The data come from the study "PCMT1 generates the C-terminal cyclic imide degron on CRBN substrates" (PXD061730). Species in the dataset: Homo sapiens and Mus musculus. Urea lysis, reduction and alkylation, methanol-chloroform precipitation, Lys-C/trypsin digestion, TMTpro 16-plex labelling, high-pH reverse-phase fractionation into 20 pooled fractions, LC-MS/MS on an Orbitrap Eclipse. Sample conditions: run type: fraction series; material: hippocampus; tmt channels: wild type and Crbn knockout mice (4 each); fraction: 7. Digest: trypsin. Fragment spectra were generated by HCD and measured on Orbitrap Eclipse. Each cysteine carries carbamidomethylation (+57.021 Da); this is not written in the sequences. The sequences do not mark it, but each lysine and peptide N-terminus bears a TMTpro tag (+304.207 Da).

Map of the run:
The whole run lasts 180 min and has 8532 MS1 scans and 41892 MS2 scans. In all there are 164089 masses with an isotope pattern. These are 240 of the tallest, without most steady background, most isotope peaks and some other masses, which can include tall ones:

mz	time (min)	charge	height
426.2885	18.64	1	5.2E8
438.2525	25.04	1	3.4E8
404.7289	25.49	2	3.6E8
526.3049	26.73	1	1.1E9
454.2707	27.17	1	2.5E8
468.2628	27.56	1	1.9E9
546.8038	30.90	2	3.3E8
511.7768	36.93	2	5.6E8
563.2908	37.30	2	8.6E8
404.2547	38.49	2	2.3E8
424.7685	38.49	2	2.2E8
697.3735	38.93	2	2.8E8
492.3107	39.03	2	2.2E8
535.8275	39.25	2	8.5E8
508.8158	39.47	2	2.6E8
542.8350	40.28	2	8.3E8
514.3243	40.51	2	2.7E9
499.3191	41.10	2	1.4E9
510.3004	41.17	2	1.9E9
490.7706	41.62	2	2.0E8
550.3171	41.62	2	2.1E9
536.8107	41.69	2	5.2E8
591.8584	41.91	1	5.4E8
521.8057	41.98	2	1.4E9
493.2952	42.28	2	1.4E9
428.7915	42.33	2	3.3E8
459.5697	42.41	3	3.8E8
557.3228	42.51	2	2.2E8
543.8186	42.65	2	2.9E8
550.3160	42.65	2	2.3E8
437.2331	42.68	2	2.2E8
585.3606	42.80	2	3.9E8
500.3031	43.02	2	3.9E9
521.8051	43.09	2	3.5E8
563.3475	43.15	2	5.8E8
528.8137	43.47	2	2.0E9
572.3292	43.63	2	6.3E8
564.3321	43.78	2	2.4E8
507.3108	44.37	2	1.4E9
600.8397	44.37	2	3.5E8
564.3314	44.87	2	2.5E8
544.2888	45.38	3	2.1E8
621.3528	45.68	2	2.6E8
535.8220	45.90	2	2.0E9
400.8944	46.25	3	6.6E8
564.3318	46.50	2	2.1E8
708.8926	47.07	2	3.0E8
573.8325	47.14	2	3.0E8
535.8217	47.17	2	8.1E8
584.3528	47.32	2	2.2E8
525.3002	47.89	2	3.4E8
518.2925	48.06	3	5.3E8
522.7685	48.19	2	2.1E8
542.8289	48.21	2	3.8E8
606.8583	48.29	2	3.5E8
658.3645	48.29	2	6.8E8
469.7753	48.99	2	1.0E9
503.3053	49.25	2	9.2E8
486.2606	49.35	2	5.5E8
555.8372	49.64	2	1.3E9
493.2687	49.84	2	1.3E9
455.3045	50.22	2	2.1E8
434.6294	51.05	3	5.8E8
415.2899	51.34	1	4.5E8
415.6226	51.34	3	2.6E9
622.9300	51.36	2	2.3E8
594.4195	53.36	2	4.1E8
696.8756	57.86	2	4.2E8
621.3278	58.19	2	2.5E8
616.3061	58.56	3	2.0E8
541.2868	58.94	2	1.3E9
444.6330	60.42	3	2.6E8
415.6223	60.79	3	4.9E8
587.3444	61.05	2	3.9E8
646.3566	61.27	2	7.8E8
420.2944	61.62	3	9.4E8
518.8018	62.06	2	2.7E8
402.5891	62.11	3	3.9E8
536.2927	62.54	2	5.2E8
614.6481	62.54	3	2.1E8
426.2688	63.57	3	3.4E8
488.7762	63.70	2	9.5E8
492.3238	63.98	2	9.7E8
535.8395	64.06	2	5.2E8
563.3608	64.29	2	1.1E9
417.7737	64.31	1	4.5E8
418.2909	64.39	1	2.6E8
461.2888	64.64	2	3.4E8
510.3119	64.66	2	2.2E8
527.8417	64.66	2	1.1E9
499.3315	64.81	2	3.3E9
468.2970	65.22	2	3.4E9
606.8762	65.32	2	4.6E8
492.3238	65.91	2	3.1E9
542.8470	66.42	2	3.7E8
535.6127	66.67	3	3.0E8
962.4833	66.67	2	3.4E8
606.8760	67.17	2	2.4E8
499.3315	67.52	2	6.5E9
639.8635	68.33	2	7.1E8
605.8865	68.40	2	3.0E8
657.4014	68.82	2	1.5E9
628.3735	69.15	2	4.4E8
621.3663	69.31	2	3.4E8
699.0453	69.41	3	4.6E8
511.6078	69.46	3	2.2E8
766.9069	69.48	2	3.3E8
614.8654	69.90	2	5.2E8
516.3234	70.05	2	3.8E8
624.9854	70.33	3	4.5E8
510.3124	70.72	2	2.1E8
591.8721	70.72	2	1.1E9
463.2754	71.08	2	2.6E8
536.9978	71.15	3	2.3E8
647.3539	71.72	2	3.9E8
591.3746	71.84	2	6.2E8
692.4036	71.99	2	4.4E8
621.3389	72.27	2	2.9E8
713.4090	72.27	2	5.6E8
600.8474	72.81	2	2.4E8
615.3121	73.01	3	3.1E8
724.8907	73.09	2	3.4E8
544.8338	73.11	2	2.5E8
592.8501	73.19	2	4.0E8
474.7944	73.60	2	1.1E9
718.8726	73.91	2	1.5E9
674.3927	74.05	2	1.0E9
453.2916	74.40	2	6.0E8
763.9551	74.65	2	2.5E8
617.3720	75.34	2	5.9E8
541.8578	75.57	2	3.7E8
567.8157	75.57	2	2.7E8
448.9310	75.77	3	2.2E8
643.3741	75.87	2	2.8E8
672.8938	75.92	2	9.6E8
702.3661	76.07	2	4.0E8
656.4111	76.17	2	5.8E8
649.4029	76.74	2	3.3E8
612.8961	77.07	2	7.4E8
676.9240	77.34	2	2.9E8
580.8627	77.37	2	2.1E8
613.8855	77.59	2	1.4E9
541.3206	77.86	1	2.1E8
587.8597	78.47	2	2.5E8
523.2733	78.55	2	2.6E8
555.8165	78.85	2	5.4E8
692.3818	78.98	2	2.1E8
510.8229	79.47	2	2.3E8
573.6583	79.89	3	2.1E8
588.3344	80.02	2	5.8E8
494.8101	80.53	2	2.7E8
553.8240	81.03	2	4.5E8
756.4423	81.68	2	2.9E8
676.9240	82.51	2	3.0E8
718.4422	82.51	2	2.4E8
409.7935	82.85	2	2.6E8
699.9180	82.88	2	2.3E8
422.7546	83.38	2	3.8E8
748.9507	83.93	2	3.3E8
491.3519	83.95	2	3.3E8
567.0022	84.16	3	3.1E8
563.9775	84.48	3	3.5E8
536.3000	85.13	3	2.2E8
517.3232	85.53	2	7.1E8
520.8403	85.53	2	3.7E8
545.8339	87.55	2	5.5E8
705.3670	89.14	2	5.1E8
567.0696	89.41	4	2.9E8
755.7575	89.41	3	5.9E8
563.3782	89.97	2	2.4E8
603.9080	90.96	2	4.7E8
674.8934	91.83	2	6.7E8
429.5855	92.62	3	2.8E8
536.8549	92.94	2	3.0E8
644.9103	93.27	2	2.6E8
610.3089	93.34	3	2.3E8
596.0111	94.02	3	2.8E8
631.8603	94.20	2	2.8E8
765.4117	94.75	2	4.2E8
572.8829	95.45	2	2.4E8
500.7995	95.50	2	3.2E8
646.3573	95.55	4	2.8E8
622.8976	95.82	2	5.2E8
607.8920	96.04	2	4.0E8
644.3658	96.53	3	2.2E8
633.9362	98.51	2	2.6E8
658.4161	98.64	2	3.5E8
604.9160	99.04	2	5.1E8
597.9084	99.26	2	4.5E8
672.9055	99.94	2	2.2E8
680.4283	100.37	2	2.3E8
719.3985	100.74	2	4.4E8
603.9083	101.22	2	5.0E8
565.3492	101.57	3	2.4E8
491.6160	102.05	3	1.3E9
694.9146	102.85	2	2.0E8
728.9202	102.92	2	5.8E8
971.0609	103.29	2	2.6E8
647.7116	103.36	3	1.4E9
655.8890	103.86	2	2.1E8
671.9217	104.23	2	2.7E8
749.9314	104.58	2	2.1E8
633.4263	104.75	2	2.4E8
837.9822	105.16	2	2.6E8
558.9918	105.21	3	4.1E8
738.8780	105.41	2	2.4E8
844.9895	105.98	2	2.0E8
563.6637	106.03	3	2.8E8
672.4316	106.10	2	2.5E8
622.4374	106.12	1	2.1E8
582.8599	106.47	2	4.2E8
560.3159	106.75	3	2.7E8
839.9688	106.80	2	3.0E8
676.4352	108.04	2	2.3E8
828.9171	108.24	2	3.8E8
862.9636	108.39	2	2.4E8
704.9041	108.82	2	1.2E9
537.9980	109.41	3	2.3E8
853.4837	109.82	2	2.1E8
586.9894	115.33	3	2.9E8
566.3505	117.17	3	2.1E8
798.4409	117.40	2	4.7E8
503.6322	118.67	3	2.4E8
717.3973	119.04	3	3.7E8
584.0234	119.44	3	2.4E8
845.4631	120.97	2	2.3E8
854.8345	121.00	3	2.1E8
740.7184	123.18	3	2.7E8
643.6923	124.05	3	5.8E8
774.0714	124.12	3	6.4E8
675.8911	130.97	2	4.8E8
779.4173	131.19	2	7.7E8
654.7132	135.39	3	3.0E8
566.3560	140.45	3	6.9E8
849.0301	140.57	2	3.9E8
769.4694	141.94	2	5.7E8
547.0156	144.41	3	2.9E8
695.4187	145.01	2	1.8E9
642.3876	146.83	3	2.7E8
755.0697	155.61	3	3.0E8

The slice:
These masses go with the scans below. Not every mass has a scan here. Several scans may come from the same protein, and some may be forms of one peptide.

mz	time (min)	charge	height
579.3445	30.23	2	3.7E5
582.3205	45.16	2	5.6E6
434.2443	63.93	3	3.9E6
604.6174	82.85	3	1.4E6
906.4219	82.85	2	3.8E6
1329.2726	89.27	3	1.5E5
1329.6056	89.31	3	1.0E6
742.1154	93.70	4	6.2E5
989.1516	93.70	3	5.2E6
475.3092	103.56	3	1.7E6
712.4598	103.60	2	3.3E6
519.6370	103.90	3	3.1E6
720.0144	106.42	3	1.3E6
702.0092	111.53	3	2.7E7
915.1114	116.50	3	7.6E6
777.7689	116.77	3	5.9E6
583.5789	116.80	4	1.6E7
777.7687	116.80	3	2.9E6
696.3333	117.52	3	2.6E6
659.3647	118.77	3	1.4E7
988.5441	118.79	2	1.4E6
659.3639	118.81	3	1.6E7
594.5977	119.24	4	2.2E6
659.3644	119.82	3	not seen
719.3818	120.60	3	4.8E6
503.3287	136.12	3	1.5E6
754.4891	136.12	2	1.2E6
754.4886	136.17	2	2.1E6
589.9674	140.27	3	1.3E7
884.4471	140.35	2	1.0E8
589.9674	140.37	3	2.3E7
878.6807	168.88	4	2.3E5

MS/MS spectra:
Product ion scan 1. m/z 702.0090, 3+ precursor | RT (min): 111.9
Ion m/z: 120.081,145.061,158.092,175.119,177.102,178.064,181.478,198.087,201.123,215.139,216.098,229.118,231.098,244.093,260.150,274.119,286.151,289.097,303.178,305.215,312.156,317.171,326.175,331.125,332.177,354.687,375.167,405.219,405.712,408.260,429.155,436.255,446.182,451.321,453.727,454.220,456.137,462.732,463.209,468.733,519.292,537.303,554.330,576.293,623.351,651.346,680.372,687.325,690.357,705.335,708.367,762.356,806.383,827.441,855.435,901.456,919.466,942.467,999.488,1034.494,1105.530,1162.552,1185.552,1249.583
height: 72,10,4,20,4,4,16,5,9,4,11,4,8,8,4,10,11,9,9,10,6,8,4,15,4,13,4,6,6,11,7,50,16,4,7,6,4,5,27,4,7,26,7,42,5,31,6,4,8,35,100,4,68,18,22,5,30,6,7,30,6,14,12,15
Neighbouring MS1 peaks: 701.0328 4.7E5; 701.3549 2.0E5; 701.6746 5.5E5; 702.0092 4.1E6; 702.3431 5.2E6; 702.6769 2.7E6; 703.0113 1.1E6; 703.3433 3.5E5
Putative peptide: MTNGFSGADLTEICQR
Probability correct: 99%
Next best: -
Labelled peaks: 175.119 -> y1, 303.178 -> y2, 463.209 -> y3, 576.293 -> y4, 705.335 -> y5, 806.383 -> y6, 919.466 -> y7, 1034.494 -> y8, 1105.530 -> y9, 1162.552 -> y10, 1249.583 -> y11, 436.255 -> b1, 537.303 -> b2, 651.346 -> b3, 708.367 -> b4, 855.435 -> b5, 942.467 -> b6, 999.488 -> b7, 1185.552 -> b9, 158.092 -> y1-NH3, 286.151 -> y2-NH3, 446.182 -> y3-NH3, 687.325 -> y5-H2O, 901.456 -> y7-H2O, 519.292 -> b2-H2O, 690.357 -> b4-H2O, 408.260 -> a1, 623.351 -> a3, 680.372 -> a4, 827.441 -> a5, 145.061 -> internal SG, 198.087 -> internal TN-H2O, 201.123 -> internal DL-CO, 215.139 -> internal LT, 216.098 -> internal TN, 229.118 -> internal DL, 231.098 -> internal TE, 244.093 -> internal GAD, 289.097 -> internal CQ, 331.125 -> internal SGAD, 120.081 -> imm F, 305.215 -> intact tag

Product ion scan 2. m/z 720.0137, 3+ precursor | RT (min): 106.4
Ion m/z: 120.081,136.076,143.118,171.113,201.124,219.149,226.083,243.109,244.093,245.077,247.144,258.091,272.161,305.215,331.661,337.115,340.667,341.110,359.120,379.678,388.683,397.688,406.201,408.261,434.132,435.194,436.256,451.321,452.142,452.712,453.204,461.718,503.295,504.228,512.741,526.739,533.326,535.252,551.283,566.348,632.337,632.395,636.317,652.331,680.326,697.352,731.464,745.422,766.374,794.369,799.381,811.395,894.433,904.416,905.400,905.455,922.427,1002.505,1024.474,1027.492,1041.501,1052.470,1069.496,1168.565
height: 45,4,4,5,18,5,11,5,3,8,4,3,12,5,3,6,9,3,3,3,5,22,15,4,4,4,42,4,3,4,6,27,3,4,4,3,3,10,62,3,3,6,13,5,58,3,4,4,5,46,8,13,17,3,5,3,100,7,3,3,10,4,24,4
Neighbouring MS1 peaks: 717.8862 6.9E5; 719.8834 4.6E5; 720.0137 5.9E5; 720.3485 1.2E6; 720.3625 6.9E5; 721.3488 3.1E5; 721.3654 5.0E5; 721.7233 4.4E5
Putative peptide: TDDYLDQ[+0.9840]PCLETINR
Probability correct: 80%
Next best: -
Labelled peaks: 503.295 -> y4, 632.337 -> y5, 745.422 -> y6, 905.455 -> y7, 1002.505 -> y8, 636.317 -> b3, 799.381 -> b4, 1027.492 -> b6, 136.076 -> imm Y, 305.215 -> intact tag

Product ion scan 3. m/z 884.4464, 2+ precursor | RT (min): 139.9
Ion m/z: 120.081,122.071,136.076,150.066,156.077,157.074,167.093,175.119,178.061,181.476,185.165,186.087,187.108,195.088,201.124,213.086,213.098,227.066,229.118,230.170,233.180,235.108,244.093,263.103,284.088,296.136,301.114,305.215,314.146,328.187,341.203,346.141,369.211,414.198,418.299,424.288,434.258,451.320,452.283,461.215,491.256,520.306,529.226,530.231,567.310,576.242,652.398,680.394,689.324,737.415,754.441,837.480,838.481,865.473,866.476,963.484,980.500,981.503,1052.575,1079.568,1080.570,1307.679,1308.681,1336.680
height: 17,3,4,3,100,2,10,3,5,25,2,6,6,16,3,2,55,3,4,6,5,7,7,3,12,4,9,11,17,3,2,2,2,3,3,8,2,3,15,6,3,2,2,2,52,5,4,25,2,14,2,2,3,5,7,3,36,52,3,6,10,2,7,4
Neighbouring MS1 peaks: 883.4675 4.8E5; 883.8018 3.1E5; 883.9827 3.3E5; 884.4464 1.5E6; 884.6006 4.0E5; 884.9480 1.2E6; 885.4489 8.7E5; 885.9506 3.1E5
Putative peptide: FDLGQDVIDFTGH
Probability correct: 99%
Next best: -
Labelled peaks: 156.077 -> y1, 213.098 -> y2, 314.146 -> y3, 461.215 -> y4, 576.242 -> y5, 689.324 -> y6, 452.283 -> b1, 567.310 -> b2, 680.394 -> b3, 737.415 -> b4, 865.473 -> b5, 980.500 -> b6, 1079.568 -> b7, 1307.679 -> b9, 195.088 -> y2-H2O, 296.136 -> y3-H2O, 424.288 -> a1, 652.398 -> a3, 837.480 -> a5, 186.087 -> internal GQ, 201.124 -> internal DL-CO, 229.118 -> internal DL, 235.108 -> internal DF-CO, 244.093 -> internal QD, 263.103 -> internal DF, 301.114 -> internal GQD, 328.187 -> internal DVI, 414.198 -> internal DLGQ, 120.081 -> imm F, 305.215 -> intact tag

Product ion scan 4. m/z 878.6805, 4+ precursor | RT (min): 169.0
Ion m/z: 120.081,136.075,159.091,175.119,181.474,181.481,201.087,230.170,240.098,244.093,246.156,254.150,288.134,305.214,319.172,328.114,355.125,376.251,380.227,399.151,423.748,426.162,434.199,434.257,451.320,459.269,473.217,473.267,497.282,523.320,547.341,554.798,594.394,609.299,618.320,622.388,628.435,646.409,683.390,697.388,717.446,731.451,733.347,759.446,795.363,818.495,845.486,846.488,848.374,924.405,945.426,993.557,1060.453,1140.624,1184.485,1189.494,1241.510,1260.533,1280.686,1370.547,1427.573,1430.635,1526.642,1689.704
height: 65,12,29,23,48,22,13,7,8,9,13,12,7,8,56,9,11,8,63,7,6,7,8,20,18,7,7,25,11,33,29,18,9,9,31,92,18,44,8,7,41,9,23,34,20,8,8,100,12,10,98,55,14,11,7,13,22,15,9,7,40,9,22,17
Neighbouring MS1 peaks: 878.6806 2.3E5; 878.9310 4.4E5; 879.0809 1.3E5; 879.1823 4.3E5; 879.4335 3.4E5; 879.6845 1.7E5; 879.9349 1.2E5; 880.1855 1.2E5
Putative peptide: ELVAEFFGTLVEQDAQGLAEDPDDALDGSR
Probability correct: 99%
Next best: -
Labelled peaks: 175.119 -> y1, 319.172 -> y3, 434.199 -> y4, 618.320 -> y6, 733.347 -> y7, 848.374 -> y8, 945.426 -> y9, 473.217 -> y9²⁺, 1060.453 -> y10, 1189.494 -> y11, 1260.533 -> y12, 1430.635 -> y14, 434.257 -> b1, 547.341 -> b2, 646.409 -> b3, 717.446 -> b4, 846.488 -> b5, 993.557 -> b6, 1140.624 -> b7, 1280.686 -> b9-H2O, 818.495 -> a5, 201.087 -> internal AE, 244.093 -> internal QD, 328.114 -> internal DPD, 399.151 -> internal PDDA, 120.081 -> imm F, 305.214 -> intact tag
Probable second peptide in the scan: AFVHWYVGEGMEEGEFSEAR, 3+, precursor 878.75. Ions: 246.156 -> y2, 523.320 -> b2, 609.299 -> y5, 622.388 -> b3, 759.446 -> b4, 795.363 -> y7, 924.405 -> y8, 1184.485 -> y10, 1241.510 -> y11, 1370.547 -> y12, 1427.573 -> y13, 1526.642 -> y14, 1689.704 -> y15

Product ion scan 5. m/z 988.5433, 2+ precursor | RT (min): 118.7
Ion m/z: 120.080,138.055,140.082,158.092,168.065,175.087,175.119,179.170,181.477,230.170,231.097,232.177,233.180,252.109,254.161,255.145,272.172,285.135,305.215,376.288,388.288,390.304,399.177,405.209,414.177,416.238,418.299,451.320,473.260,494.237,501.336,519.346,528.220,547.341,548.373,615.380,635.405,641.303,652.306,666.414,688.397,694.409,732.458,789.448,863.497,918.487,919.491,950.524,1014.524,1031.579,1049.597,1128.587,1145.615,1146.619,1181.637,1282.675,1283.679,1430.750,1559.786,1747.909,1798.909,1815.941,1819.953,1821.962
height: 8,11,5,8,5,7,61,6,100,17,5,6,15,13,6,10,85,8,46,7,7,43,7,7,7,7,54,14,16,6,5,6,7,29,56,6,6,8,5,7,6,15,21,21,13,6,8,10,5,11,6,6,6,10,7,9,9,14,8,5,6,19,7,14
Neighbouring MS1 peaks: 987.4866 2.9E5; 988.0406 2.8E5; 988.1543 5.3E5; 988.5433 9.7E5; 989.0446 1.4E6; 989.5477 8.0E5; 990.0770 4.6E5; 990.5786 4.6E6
Putative peptide: LEFHNIETGIITER
Probability correct: 99%
Next best: -
Labelled peaks: 175.119 -> y1, 405.209 -> y3, 688.397 -> y6, 789.448 -> y7, 918.487 -> y8, 1031.579 -> y9, 1145.615 -> y10, 1282.675 -> y11, 418.299 -> b1, 547.341 -> b2, 694.409 -> b3, 158.092 -> y1-NH3, 1128.587 -> y10-NH3, 390.304 -> a1, 519.346 -> a2, 666.414 -> a3, 399.177 -> internal FHN, 414.177 -> internal EFH, 494.237 -> internal HNIE, 528.220 -> internal EFHN, 120.080 -> imm F, 305.215 -> intact tag, 1283.679 -> y11 M+1

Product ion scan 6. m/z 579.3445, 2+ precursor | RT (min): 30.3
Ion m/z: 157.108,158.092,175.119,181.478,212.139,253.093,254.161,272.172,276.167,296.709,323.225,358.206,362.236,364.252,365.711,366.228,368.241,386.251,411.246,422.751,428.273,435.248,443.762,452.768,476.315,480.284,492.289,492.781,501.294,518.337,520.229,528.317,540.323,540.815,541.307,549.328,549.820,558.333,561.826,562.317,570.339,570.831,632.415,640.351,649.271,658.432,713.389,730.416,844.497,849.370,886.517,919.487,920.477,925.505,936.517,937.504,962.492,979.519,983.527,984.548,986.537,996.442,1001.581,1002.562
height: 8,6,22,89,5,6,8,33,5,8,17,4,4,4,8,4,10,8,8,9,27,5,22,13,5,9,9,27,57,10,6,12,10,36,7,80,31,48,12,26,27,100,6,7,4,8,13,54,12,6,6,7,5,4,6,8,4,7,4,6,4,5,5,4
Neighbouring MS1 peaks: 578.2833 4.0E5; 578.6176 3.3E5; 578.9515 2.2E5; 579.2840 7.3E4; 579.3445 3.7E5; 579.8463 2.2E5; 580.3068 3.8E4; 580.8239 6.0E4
Putative peptide: GRPDRPR
Probability correct: 85%
Next best: -
Labelled peaks: 175.119 -> y1, 272.172 -> y2, 428.273 -> y3, 640.351 -> y5, 362.236 -> b1, 518.337 -> b2, 730.416 -> b4, 365.711 -> b4²⁺, 886.517 -> b5, 443.762 -> b5²⁺, 492.289 -> b6²⁺, 157.108 -> y1-H2O, 158.092 -> y1-NH3, 254.161 -> y2-H2O, 411.246 -> y3-NH3, 713.389 -> b4-NH3, 435.248 -> b5-NH3²⁺, 570.339 -> precursor-H2O²⁺, 570.831 -> precursor-NH3²⁺

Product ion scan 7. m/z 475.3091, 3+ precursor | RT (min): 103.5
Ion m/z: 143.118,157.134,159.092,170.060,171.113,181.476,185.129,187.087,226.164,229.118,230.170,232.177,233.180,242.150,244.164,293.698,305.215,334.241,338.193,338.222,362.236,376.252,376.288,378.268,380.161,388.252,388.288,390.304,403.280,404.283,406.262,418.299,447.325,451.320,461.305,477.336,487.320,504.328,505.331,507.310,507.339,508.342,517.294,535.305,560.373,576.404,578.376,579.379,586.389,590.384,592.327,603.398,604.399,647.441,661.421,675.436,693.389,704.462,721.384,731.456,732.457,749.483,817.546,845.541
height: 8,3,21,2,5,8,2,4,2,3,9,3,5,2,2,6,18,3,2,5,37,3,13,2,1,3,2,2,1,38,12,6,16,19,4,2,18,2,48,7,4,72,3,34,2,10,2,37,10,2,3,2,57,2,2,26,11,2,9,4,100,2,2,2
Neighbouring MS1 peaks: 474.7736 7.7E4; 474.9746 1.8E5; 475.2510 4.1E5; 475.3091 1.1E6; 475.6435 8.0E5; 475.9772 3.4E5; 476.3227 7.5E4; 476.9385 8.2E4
Putative peptide: VTVAGLAGK
Probability correct: 99%
Next best: -
Labelled peaks: 451.320 -> y1, 226.164 -> y1²⁺, 508.342 -> y2, 579.379 -> y3, 749.483 -> y5, 404.283 -> b1, 505.331 -> b2, 604.399 -> b3, 675.436 -> b4, 732.457 -> b5, 845.541 -> b6, 338.222 -> y4-NH3²⁺, 487.320 -> b2-H2O, 586.389 -> b3-H2O, 376.288 -> a1, 477.336 -> a2, 576.404 -> a3, 647.441 -> a4, 704.462 -> a5, 817.546 -> a6, 143.118 -> internal VA-CO, 157.134 -> internal LA-CO, 171.113 -> internal VA, 185.129 -> internal LA, 242.150 -> internal AGL, 305.215 -> intact tag

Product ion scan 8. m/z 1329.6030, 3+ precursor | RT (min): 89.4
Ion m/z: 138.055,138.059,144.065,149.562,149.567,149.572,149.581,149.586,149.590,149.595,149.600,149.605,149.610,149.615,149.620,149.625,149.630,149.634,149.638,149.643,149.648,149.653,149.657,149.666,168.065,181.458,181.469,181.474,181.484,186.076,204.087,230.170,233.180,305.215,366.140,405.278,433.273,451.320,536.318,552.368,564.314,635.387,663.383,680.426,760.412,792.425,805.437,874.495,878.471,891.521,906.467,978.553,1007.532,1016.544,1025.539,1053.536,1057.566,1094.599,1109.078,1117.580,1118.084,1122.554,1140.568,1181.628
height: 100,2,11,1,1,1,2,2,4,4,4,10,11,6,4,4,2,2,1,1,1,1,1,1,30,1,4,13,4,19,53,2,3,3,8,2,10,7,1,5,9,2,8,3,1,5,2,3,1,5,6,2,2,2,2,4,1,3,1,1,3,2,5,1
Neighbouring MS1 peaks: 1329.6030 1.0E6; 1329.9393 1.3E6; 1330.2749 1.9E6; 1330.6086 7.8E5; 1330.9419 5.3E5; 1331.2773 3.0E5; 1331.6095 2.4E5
Putative peptide: unidentified

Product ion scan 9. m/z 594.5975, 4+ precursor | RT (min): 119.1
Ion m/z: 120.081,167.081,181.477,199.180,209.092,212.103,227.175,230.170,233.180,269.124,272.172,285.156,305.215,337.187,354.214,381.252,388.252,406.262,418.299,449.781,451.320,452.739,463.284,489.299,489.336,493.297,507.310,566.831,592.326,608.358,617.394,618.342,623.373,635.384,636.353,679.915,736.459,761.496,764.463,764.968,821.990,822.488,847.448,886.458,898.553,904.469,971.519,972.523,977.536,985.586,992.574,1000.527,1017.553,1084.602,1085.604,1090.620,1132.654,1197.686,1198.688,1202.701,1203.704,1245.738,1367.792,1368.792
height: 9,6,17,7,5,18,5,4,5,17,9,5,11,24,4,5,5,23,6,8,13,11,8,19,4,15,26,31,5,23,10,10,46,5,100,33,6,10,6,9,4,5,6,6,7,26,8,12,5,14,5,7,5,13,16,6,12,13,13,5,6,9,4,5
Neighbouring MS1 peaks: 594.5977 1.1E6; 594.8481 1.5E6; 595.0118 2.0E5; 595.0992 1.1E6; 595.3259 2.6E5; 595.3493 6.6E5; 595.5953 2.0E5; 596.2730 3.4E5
Putative peptide: TTEPNGLILFSHGKPR
Probability correct: 99%
Next best: -
Labelled peaks: 272.172 -> y2, 761.496 -> y4, 381.252 -> y4²⁺, 898.553 -> y5, 449.781 -> y5²⁺, 985.586 -> y6, 493.297 -> y6²⁺, 1132.654 -> y7, 566.831 -> y7²⁺, 1245.738 -> y8, 623.373 -> y8²⁺, 679.915 -> y9²⁺, 736.459 -> y10²⁺, 764.968 -> y11²⁺, 821.990 -> y12²⁺, 406.262 -> b1, 507.310 -> b2, 636.353 -> b3, 847.448 -> b5, 904.469 -> b6, 1017.553 -> b7, 489.299 -> b2-H2O, 618.342 -> b3-H2O, 886.458 -> b6-H2O, 1000.527 -> b7-NH3, 608.358 -> a3, 199.180 -> internal LI-CO, 212.103 -> internal PN, 227.175 -> internal LI, 269.124 -> internal PNG, 285.156 -> internal NGL, 120.081 -> imm F, 305.215 -> intact tag, 822.488 -> y12²⁺ M+1

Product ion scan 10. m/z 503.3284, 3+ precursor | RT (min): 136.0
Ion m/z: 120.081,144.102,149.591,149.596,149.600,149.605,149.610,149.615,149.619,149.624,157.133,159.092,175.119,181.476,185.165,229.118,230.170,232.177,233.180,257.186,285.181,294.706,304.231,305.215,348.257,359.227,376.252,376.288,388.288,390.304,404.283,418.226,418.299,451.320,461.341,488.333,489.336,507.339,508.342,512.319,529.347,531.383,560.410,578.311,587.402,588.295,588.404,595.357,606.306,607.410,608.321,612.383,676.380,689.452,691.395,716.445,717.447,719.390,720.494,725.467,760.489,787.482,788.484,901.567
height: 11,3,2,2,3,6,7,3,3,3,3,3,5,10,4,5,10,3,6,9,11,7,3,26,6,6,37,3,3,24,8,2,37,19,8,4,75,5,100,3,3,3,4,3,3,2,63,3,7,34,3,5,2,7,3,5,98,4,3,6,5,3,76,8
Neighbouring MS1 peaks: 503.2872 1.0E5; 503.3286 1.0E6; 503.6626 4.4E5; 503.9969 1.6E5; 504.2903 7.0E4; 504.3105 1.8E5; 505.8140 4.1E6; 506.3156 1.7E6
Putative peptide: AIVEALVGK
Probability correct: 99%
Next best: -
Labelled peaks: 451.320 -> y1, 508.342 -> y2, 607.410 -> y3, 720.494 -> y4, 376.252 -> b1, 489.336 -> b2, 588.404 -> b3, 717.447 -> b4, 788.484 -> b5, 901.567 -> b6, 348.257 -> a1, 461.341 -> a2, 560.410 -> a3, 689.452 -> a4, 760.489 -> a5, 229.118 -> internal VE, 305.215 -> intact tag

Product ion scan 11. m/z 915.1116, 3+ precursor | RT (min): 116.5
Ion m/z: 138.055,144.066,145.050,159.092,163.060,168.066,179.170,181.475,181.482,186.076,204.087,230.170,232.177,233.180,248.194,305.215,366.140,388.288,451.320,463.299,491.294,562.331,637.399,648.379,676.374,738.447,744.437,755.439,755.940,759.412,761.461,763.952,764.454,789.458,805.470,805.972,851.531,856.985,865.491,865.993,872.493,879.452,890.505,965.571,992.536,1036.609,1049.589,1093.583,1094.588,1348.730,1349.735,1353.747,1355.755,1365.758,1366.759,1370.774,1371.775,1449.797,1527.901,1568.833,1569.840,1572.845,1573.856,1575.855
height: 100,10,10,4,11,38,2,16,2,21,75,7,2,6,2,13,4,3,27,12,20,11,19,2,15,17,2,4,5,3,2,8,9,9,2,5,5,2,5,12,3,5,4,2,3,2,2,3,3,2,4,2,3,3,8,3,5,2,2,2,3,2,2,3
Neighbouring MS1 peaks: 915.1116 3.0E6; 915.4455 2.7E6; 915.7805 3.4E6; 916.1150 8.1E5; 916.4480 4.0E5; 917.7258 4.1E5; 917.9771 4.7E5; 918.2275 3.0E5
Putative peptide: WAN[+1216.4229]ITWK
Probability correct: 90%
Next best: -
Labelled peaks: 451.320 -> y1, 637.399 -> y2, 738.447 -> y3, 851.531 -> y4, 965.571 -> y5, 1036.609 -> y6, 491.294 -> b1, 562.331 -> b2, 676.374 -> b3, 789.458 -> b4, 890.505 -> b5, 872.493 -> b5-H2O, 463.299 -> a1, 648.379 -> a3, 761.461 -> a4, 138.055 -> HexNAc fragment, 144.066 -> HexNAc fragment, 168.066 -> HexNAc-2H2O, 186.076 -> HexNAc-H2O, 204.087 -> HexNAc, 366.140 -> HexHexNAc, 763.952 -> Y0²⁺, 865.491 -> Y1²⁺, 159.092 -> imm W, 305.215 -> intact tag, 764.454 -> Y0²⁺ M+1

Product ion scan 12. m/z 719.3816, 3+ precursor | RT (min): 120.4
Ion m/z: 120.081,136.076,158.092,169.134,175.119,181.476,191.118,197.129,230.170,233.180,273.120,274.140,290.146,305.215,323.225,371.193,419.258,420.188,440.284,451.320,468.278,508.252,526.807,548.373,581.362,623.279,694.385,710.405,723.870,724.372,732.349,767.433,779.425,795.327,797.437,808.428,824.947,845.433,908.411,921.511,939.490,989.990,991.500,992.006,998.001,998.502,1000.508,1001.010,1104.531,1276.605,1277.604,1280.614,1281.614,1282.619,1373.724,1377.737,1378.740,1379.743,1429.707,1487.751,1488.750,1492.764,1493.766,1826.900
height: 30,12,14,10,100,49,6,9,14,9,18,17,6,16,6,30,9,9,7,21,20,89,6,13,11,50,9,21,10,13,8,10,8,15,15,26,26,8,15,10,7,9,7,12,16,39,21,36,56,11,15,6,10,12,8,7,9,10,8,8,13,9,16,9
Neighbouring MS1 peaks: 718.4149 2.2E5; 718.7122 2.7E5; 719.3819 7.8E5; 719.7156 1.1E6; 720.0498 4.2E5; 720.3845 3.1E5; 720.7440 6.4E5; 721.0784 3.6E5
Putative peptide: YLESVRPVLGDDAFDR
Probability correct: 99%
Next best: -
Labelled peaks: 175.119 -> y1, 290.146 -> y2, 508.252 -> y4, 623.279 -> y5, 795.327 -> y7, 908.411 -> y8, 1104.531 -> y10, 723.870 -> y13²⁺, 468.278 -> b1, 581.362 -> b2, 710.405 -> b3, 797.437 -> b4, 526.807 -> b6²⁺, 767.433 -> b11²⁺, 824.947 -> b12²⁺, 158.092 -> y1-NH3, 273.120 -> y2-NH3, 420.188 -> y3-NH3, 1429.707 -> y13-NH3, 779.425 -> b4-H2O, 440.284 -> a1, 169.134 -> internal PV-CO, 197.129 -> internal PV, 120.081 -> imm F, 136.076 -> imm Y, 305.215 -> intact tag, 724.372 -> y13²⁺ M+1

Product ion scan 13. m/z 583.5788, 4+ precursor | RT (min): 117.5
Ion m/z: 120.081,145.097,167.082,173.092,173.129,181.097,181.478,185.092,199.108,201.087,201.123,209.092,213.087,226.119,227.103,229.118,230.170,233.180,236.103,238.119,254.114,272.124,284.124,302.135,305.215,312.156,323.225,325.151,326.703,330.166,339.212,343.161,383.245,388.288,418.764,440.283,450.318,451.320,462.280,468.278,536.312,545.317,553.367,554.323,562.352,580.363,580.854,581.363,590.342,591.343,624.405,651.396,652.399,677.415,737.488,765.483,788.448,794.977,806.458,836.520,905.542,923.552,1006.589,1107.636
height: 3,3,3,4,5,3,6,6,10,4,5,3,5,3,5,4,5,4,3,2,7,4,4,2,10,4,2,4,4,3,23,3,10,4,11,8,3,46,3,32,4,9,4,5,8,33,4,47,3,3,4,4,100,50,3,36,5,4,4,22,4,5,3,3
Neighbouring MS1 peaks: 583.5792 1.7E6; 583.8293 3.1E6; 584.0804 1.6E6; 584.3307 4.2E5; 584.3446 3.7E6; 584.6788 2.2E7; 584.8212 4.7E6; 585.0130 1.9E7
Putative peptide: YIAIASTTVETAEPEK
Probability correct: 99%
Next best: -
Labelled peaks: 451.320 -> y1, 580.363 -> y2, 677.415 -> y3, 339.212 -> y3²⁺, 806.458 -> y4, 468.278 -> b1, 581.363 -> b2, 652.399 -> b3, 765.483 -> b4, 836.520 -> b5, 923.552 -> b6, 562.352 -> y2-H2O, 788.448 -> y4-H2O, 905.542 -> b6-H2O, 1006.589 -> b7-H2O, 1107.636 -> b8-H2O, 440.283 -> a1, 553.367 -> a2, 624.405 -> a3, 737.488 -> a4, 145.097 -> internal TA-CO, 173.092 -> internal TA, 173.129 -> internal TV-CO, 199.108 -> internal EP-CO, 201.087 -> internal AE, 201.123 -> internal TV, 209.092 -> internal EP-H2O, 227.103 -> internal EP, 229.118 -> internal VE, 284.124 -> internal ETA-H2O, 302.135 -> internal ETA, 312.156 -> internal TVE-H2O, 330.166 -> internal TVE, 305.215 -> intact tag

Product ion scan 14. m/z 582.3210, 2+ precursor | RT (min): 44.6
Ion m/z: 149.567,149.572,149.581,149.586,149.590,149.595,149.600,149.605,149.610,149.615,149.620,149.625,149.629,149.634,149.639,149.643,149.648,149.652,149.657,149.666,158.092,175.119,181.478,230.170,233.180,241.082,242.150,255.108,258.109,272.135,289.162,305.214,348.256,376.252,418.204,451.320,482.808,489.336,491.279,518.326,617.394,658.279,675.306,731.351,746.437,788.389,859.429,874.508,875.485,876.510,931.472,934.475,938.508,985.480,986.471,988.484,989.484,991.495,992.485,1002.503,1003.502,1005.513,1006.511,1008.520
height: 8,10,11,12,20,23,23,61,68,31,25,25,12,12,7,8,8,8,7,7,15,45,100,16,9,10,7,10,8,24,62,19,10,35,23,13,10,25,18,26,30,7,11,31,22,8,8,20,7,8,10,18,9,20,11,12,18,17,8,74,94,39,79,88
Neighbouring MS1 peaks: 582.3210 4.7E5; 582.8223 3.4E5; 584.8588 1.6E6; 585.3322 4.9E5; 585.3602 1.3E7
Putative peptide: ALQEENR
Probability correct: 99%
Next best: -
Labelled peaks: 175.119 -> y1, 289.162 -> y2, 418.204 -> y3, 675.306 -> y5, 788.389 -> y6, 376.252 -> b1, 489.336 -> b2, 617.394 -> b3, 746.437 -> b4, 875.485 -> b5, 158.092 -> y1-NH3, 272.135 -> y2-NH3, 658.279 -> y5-NH3, 348.256 -> a1, 305.214 -> intact tag

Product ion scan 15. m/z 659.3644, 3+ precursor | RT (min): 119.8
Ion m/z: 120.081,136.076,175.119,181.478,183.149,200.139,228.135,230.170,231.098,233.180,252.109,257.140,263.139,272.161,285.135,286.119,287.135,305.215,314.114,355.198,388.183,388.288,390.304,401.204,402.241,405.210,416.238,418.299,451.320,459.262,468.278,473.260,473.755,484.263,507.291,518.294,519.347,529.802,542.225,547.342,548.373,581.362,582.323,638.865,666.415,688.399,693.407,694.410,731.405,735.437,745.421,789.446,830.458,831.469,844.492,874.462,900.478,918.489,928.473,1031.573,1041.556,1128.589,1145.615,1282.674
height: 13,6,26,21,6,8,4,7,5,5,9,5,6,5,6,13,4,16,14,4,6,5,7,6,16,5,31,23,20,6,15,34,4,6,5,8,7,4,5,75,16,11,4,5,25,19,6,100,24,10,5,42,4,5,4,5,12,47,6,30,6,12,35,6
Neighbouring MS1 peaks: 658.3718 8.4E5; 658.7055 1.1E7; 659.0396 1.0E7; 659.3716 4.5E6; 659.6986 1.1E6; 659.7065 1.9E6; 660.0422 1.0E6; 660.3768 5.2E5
Same neutral mass as scan 5, in a different charge state. Shared peaks include scan 5's y1, y3, y6, y7, y8, y9, y10 and y11.
Putative peptide: LEFHNIETGIITER
Probability correct: 99%
Next best: -
Labelled peaks: 175.119 -> y1, 405.210 -> y3, 518.294 -> y4, 688.399 -> y6, 789.446 -> y7, 918.489 -> y8, 1031.573 -> y9, 1145.615 -> y10, 1282.674 -> y11, 418.299 -> b1, 547.342 -> b2, 694.410 -> b3, 831.469 -> b4, 416.238 -> b4²⁺, 473.260 -> b5²⁺, 529.802 -> b6²⁺, 287.135 -> y2-NH3, 388.183 -> y3-NH3, 900.478 -> y8-H2O, 1128.589 -> y10-NH3, 390.304 -> a1, 519.347 -> a2, 666.415 -> a3, 200.139 -> internal NI-CO, 228.135 -> internal NI, 231.098 -> internal ET, 252.109 -> internal HN, 257.140 -> internal FH-CO, 272.161 -> internal TGI, 285.135 -> internal FH, 401.204 -> internal IETG, 120.081 -> imm F, 305.215 -> intact tag

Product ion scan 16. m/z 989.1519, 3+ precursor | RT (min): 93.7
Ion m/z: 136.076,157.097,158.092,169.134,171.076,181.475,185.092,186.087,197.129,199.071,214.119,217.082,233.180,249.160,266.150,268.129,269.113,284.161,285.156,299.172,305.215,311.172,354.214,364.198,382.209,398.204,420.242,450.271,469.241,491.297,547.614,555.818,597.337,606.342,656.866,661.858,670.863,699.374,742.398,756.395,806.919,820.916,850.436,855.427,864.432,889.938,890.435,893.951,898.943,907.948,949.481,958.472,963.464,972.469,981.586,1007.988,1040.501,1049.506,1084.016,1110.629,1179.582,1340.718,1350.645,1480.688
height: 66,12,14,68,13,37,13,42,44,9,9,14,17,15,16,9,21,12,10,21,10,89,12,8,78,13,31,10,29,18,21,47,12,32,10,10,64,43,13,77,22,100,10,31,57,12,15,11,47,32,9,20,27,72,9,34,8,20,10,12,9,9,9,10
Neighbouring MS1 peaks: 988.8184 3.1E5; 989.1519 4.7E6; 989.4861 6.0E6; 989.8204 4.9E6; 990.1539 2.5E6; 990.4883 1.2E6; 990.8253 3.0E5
Putative peptide: DKEETEGNESSEATSPVNAIYS
Probability correct: 99%
Next best: -
Labelled peaks: 269.113 -> y2, 850.436 -> y8, 420.242 -> b1, 981.586 -> b3, 491.297 -> b3²⁺, 1110.629 -> b4, 555.818 -> b4²⁺, 606.342 -> b5²⁺, 1340.718 -> b6, 670.863 -> b6²⁺, 699.374 -> b7²⁺, 756.395 -> b8²⁺, 820.916 -> b9²⁺, 864.432 -> b10²⁺, 907.948 -> b11²⁺, 972.469 -> b12²⁺, 1007.988 -> b13²⁺, 597.337 -> b5-H2O²⁺, 661.858 -> b6-H2O²⁺, 855.427 -> b10-H2O²⁺, 898.943 -> b11-H2O²⁺, 963.464 -> b12-H2O²⁺, 1049.506 -> b14-H2O²⁺, 157.097 -> internal SP-CO, 158.092 -> internal NA-CO, 169.134 -> internal PV-CO, 185.092 -> internal SP, 186.087 -> internal NA, 197.129 -> internal PV, 199.071 -> internal ES-H2O, 214.119 -> internal VN, 217.082 -> internal ES, 266.150 -> internal SPV-H2O, 284.161 -> internal SPV, 285.156 -> internal VNA, 299.172 -> internal NAI, 311.172 -> internal PVN, 382.209 -> internal PVNA, 398.204 -> internal SPVN, 136.076 -> imm Y, 305.215 -> intact tag

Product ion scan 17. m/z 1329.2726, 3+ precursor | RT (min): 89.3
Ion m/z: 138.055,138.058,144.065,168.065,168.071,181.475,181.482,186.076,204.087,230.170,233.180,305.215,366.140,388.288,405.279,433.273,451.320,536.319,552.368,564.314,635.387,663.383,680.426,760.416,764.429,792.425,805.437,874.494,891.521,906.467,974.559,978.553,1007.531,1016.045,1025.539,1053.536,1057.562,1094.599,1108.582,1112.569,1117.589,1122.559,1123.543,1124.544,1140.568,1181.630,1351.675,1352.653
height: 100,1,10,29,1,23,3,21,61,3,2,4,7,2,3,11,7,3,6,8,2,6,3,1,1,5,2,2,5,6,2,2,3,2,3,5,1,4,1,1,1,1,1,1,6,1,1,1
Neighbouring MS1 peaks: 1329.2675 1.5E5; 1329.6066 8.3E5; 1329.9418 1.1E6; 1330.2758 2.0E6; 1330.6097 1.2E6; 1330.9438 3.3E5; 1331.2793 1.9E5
Putative peptide: QMVENFSPNQTK with an N-glycan of about 1955 Da, composition not settled
Probability correct: 90%
Next best: -
Labelled peaks: 451.320 -> y1, 552.368 -> y2, 680.426 -> y3, 891.521 -> y5, 978.553 -> y6, 433.273 -> b1, 564.314 -> b2, 663.383 -> b3, 792.425 -> b4, 906.467 -> b5, 1053.536 -> b6, 1140.568 -> b7, 1351.675 -> b9, 874.494 -> y5-NH3, 1122.559 -> b7-H2O, 1123.543 -> b7-NH3, 405.279 -> a1, 536.319 -> a2, 635.387 -> a3, 764.429 -> a4, 1025.539 -> a6, 1112.569 -> a7, 138.055 -> HexNAc fragment, 144.065 -> HexNAc fragment, 168.065 -> HexNAc-2H2O, 186.076 -> HexNAc-H2O, 204.087 -> HexNAc, 366.140 -> HexHexNAc, 1016.045 -> Y0²⁺, 1117.589 -> Y1²⁺, 305.215 -> intact tag, 1124.544 -> b7-NH3 M+1

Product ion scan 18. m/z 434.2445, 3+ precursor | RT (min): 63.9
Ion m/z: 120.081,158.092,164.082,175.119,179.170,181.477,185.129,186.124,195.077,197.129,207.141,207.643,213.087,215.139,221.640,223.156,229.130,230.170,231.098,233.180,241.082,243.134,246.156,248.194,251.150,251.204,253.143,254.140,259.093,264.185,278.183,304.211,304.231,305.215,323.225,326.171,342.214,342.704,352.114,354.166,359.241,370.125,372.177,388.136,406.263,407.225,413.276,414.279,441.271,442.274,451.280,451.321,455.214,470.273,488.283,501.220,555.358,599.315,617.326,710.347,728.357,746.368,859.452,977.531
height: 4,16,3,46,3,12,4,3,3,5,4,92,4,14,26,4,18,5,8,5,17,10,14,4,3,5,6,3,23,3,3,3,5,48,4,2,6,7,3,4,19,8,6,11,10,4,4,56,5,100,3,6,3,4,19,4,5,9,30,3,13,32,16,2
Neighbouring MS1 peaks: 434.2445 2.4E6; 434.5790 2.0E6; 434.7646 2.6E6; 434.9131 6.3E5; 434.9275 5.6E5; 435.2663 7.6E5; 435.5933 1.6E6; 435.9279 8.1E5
Putative peptide: HLEEEIAR
Probability correct: 99%
Next best: -
Labelled peaks: 175.119 -> y1, 246.156 -> y2, 359.241 -> y3, 488.283 -> y4, 617.326 -> y5, 746.368 -> y6, 859.452 -> y7, 442.274 -> b1, 221.640 -> b1²⁺, 555.358 -> b2, 278.183 -> b2²⁺, 342.704 -> b3²⁺, 407.225 -> b4²⁺, 158.092 -> y1-NH3, 229.130 -> y2-NH3, 342.214 -> y3-NH3, 470.273 -> y4-H2O, 599.315 -> y5-H2O, 728.357 -> y6-H2O, 414.279 -> a1, 185.129 -> internal IA, 215.139 -> internal LE-CO, 231.098 -> internal EE-CO, 241.082 -> internal EE-H2O, 243.134 -> internal LE, 259.093 -> internal EE, 354.166 -> internal LEE-H2O, 370.125 -> internal EEE-H2O, 372.177 -> internal LEE, 388.136 -> internal EEE, 501.220 -> internal LEEE, 305.215 -> intact tag

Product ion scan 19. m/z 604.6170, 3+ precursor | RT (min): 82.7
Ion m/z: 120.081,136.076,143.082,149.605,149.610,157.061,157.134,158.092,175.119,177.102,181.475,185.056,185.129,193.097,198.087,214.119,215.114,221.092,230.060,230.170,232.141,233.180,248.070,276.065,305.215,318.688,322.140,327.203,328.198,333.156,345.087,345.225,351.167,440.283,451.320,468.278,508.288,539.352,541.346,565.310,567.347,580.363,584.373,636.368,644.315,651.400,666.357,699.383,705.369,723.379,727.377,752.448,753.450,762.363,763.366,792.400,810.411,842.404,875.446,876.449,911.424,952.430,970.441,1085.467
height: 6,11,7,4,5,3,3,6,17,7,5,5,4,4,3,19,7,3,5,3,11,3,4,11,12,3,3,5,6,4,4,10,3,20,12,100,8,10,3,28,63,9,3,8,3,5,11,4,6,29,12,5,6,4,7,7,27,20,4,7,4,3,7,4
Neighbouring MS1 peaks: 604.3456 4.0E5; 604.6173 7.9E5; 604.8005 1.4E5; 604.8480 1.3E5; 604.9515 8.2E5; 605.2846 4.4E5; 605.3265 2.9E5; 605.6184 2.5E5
Putative peptide: YVCDCSGTGYLGR
Probability correct: 99%
Next best: -
Labelled peaks: 175.119 -> y1, 232.141 -> y2, 345.225 -> y3, 508.288 -> y4, 565.310 -> y5, 666.357 -> y6, 723.379 -> y7, 810.411 -> y8, 970.441 -> y9, 1085.467 -> y10, 468.278 -> b1, 567.347 -> b2, 727.377 -> b3, 842.404 -> b4, 158.092 -> y1-NH3, 215.114 -> y2-NH3, 328.198 -> y3-NH3, 705.369 -> y7-H2O, 792.400 -> y8-H2O, 952.430 -> y9-H2O, 440.283 -> a1, 539.352 -> a2, 699.383 -> a3, 193.097 -> internal GY-CO, 221.092 -> internal GY, 230.060 -> internal CS-H2O, 248.070 -> internal CS, 276.065 -> internal CD, 322.140 -> internal TGY, 136.076 -> imm Y, 305.215 -> intact tag

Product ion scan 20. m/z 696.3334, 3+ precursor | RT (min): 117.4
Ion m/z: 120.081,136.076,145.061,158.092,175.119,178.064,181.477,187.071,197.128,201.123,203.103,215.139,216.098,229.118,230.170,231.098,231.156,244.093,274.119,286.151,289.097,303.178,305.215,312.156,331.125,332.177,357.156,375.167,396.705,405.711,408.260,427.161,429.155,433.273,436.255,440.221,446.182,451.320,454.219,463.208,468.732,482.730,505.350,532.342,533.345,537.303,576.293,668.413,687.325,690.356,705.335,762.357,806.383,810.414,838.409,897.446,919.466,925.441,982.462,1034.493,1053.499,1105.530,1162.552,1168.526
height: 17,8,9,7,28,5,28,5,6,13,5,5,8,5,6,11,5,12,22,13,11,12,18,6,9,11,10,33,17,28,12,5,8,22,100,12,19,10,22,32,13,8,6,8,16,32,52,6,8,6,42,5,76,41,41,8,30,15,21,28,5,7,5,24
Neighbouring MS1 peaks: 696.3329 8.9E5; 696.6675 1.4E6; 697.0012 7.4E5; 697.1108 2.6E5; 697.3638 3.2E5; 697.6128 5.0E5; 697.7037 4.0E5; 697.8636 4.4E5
Relative to scan 1, the neutral mass is about 17.03 Da lighter. The peaks in common include that scan's y3, y4, y5, y6, y7, y8, y9 and y10. Moved by the same mass: that scan's b5 to 838.409, b6 to 925.441, b7 to 982.462, b9 to 1168.526.
Putative peptide: MTN[-17.0265]GFSGADLTEICQR
Probability correct: 70%
Next best: -
Labelled peaks: 175.119 -> y1, 303.178 -> y2, 463.208 -> y3, 576.293 -> y4, 705.335 -> y5, 806.383 -> y6, 919.466 -> y7, 1034.493 -> y8, 1105.530 -> y9, 1162.552 -> y10, 436.255 -> b1, 537.303 -> b2, 838.409 -> b5, 925.441 -> b6, 982.462 -> b7, 1053.499 -> b8, 1168.526 -> b9, 158.092 -> y1-NH3, 286.151 -> y2-NH3, 446.182 -> y3-NH3, 687.325 -> y5-H2O, 408.260 -> a1, 810.414 -> a5, 897.446 -> a6, 145.061 -> internal SG, 187.071 -> internal AD, 197.128 -> internal LT-H2O, 201.123 -> internal DL-CO, 203.103 -> internal TE-CO, 215.139 -> internal LT, 216.098 -> internal SGA, 229.118 -> internal DL, 231.098 -> internal TE, 244.093 -> internal GAD, 289.097 -> internal CQ, 331.125 -> internal SGAD, 120.081 -> imm F, 305.215 -> intact tag

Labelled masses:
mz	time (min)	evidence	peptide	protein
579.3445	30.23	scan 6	GRPDRPR	Nfasc
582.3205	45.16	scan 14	ALQEENR	CCDC6 (or a close relative)
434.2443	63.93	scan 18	HLEEEIAR	Mfn1
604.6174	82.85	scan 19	YVCDCSGTGYLGR	Nrxn1
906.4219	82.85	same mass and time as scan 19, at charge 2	YVCDCSGTGYLGR	Nrxn1
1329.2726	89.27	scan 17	QMVENFSPNQTK plus an N-glycan near 1955 Da; its composition is open	Nfasc
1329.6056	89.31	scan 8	no label	-
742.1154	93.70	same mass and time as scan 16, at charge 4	DKEETEGNESSEATSPVNAIYS	Nfasc
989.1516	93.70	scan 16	DKEETEGNESSEATSPVNAIYS	Nfasc
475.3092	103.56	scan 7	VTVAGLAGK	Park7
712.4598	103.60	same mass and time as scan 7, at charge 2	VTVAGLAGK	Park7
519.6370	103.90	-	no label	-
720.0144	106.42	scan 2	TDDYLDQ[+0.9840]PCLETINR (uncertain)	Gdi1, if the peptide is right
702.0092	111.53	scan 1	MTNGFSGADLTEICQR	Vcp
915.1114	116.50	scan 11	WAN[+1216.4229]ITWK	Nfasc
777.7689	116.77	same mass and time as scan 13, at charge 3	YIAIASTTVETAEPEK	Gdi1
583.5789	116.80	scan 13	YIAIASTTVETAEPEK	Gdi1
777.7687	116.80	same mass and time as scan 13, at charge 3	YIAIASTTVETAEPEK	Gdi1
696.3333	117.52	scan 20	MTN[-17.0265]GFSGADLTEICQR (uncertain)	Vcp, if the peptide is right
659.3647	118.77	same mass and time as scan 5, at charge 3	LEFHNIETGIITER	Nrxn1
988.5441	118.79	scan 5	LEFHNIETGIITER	Nrxn1
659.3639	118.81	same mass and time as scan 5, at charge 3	LEFHNIETGIITER	Nrxn1
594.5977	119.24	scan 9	TTEPNGLILFSHGKPR	Nrxn1
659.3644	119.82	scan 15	LEFHNIETGIITER	Nrxn1
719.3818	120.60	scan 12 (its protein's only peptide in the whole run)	YLESVRPVLGDDAFDR	Cpt1c (rests on one peptide)
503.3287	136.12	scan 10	AIVEALVGK	Park7
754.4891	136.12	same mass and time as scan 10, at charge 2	AIVEALVGK	Park7
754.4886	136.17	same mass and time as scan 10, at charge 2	AIVEALVGK	Park7
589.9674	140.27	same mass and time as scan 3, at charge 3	FDLGQDVIDFTGH	Gdi1 (or a close relative)
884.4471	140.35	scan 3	FDLGQDVIDFTGH	Gdi1 (or a close relative)
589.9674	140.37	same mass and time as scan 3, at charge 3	FDLGQDVIDFTGH	Gdi1 (or a close relative)
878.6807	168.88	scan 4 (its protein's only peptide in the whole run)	ELVAEFFGTLVEQDAQGLAEDPDDALDGSR	Predicted gene 20604 (F8WIA3) (rests on one peptide)

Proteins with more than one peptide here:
- Scans 3 and 13: 2 peptides of Rab GDP dissociation inhibitor alpha (Gdi1, P50396). These scans cover residues 175-187 and 349-364 of its 447 residues. 1 of the peptides could also come from a close relative. Scan 2 may belong here too.
- Scans 5, 9, 15 and 19: 3 peptides of Neurexin-1 (Nrxn1, Q9CS84). These scans cover residues 517-532, 705-717 and 849-862 of its 1514 residues.
- Scans 6, 11, 16 and 17: 4 peptides of Neurofascin (Nfasc, Q810U3). These scans cover residues 626-632, 873-884, 1024-1030 and 1217-1238 of its 1240 residues.
- Scans 7 and 10: 2 peptides of Parkinson disease protein 7 homolog (Park7, Q99LX0). These scans cover residues 33-41 and 167-175 of its 189 residues.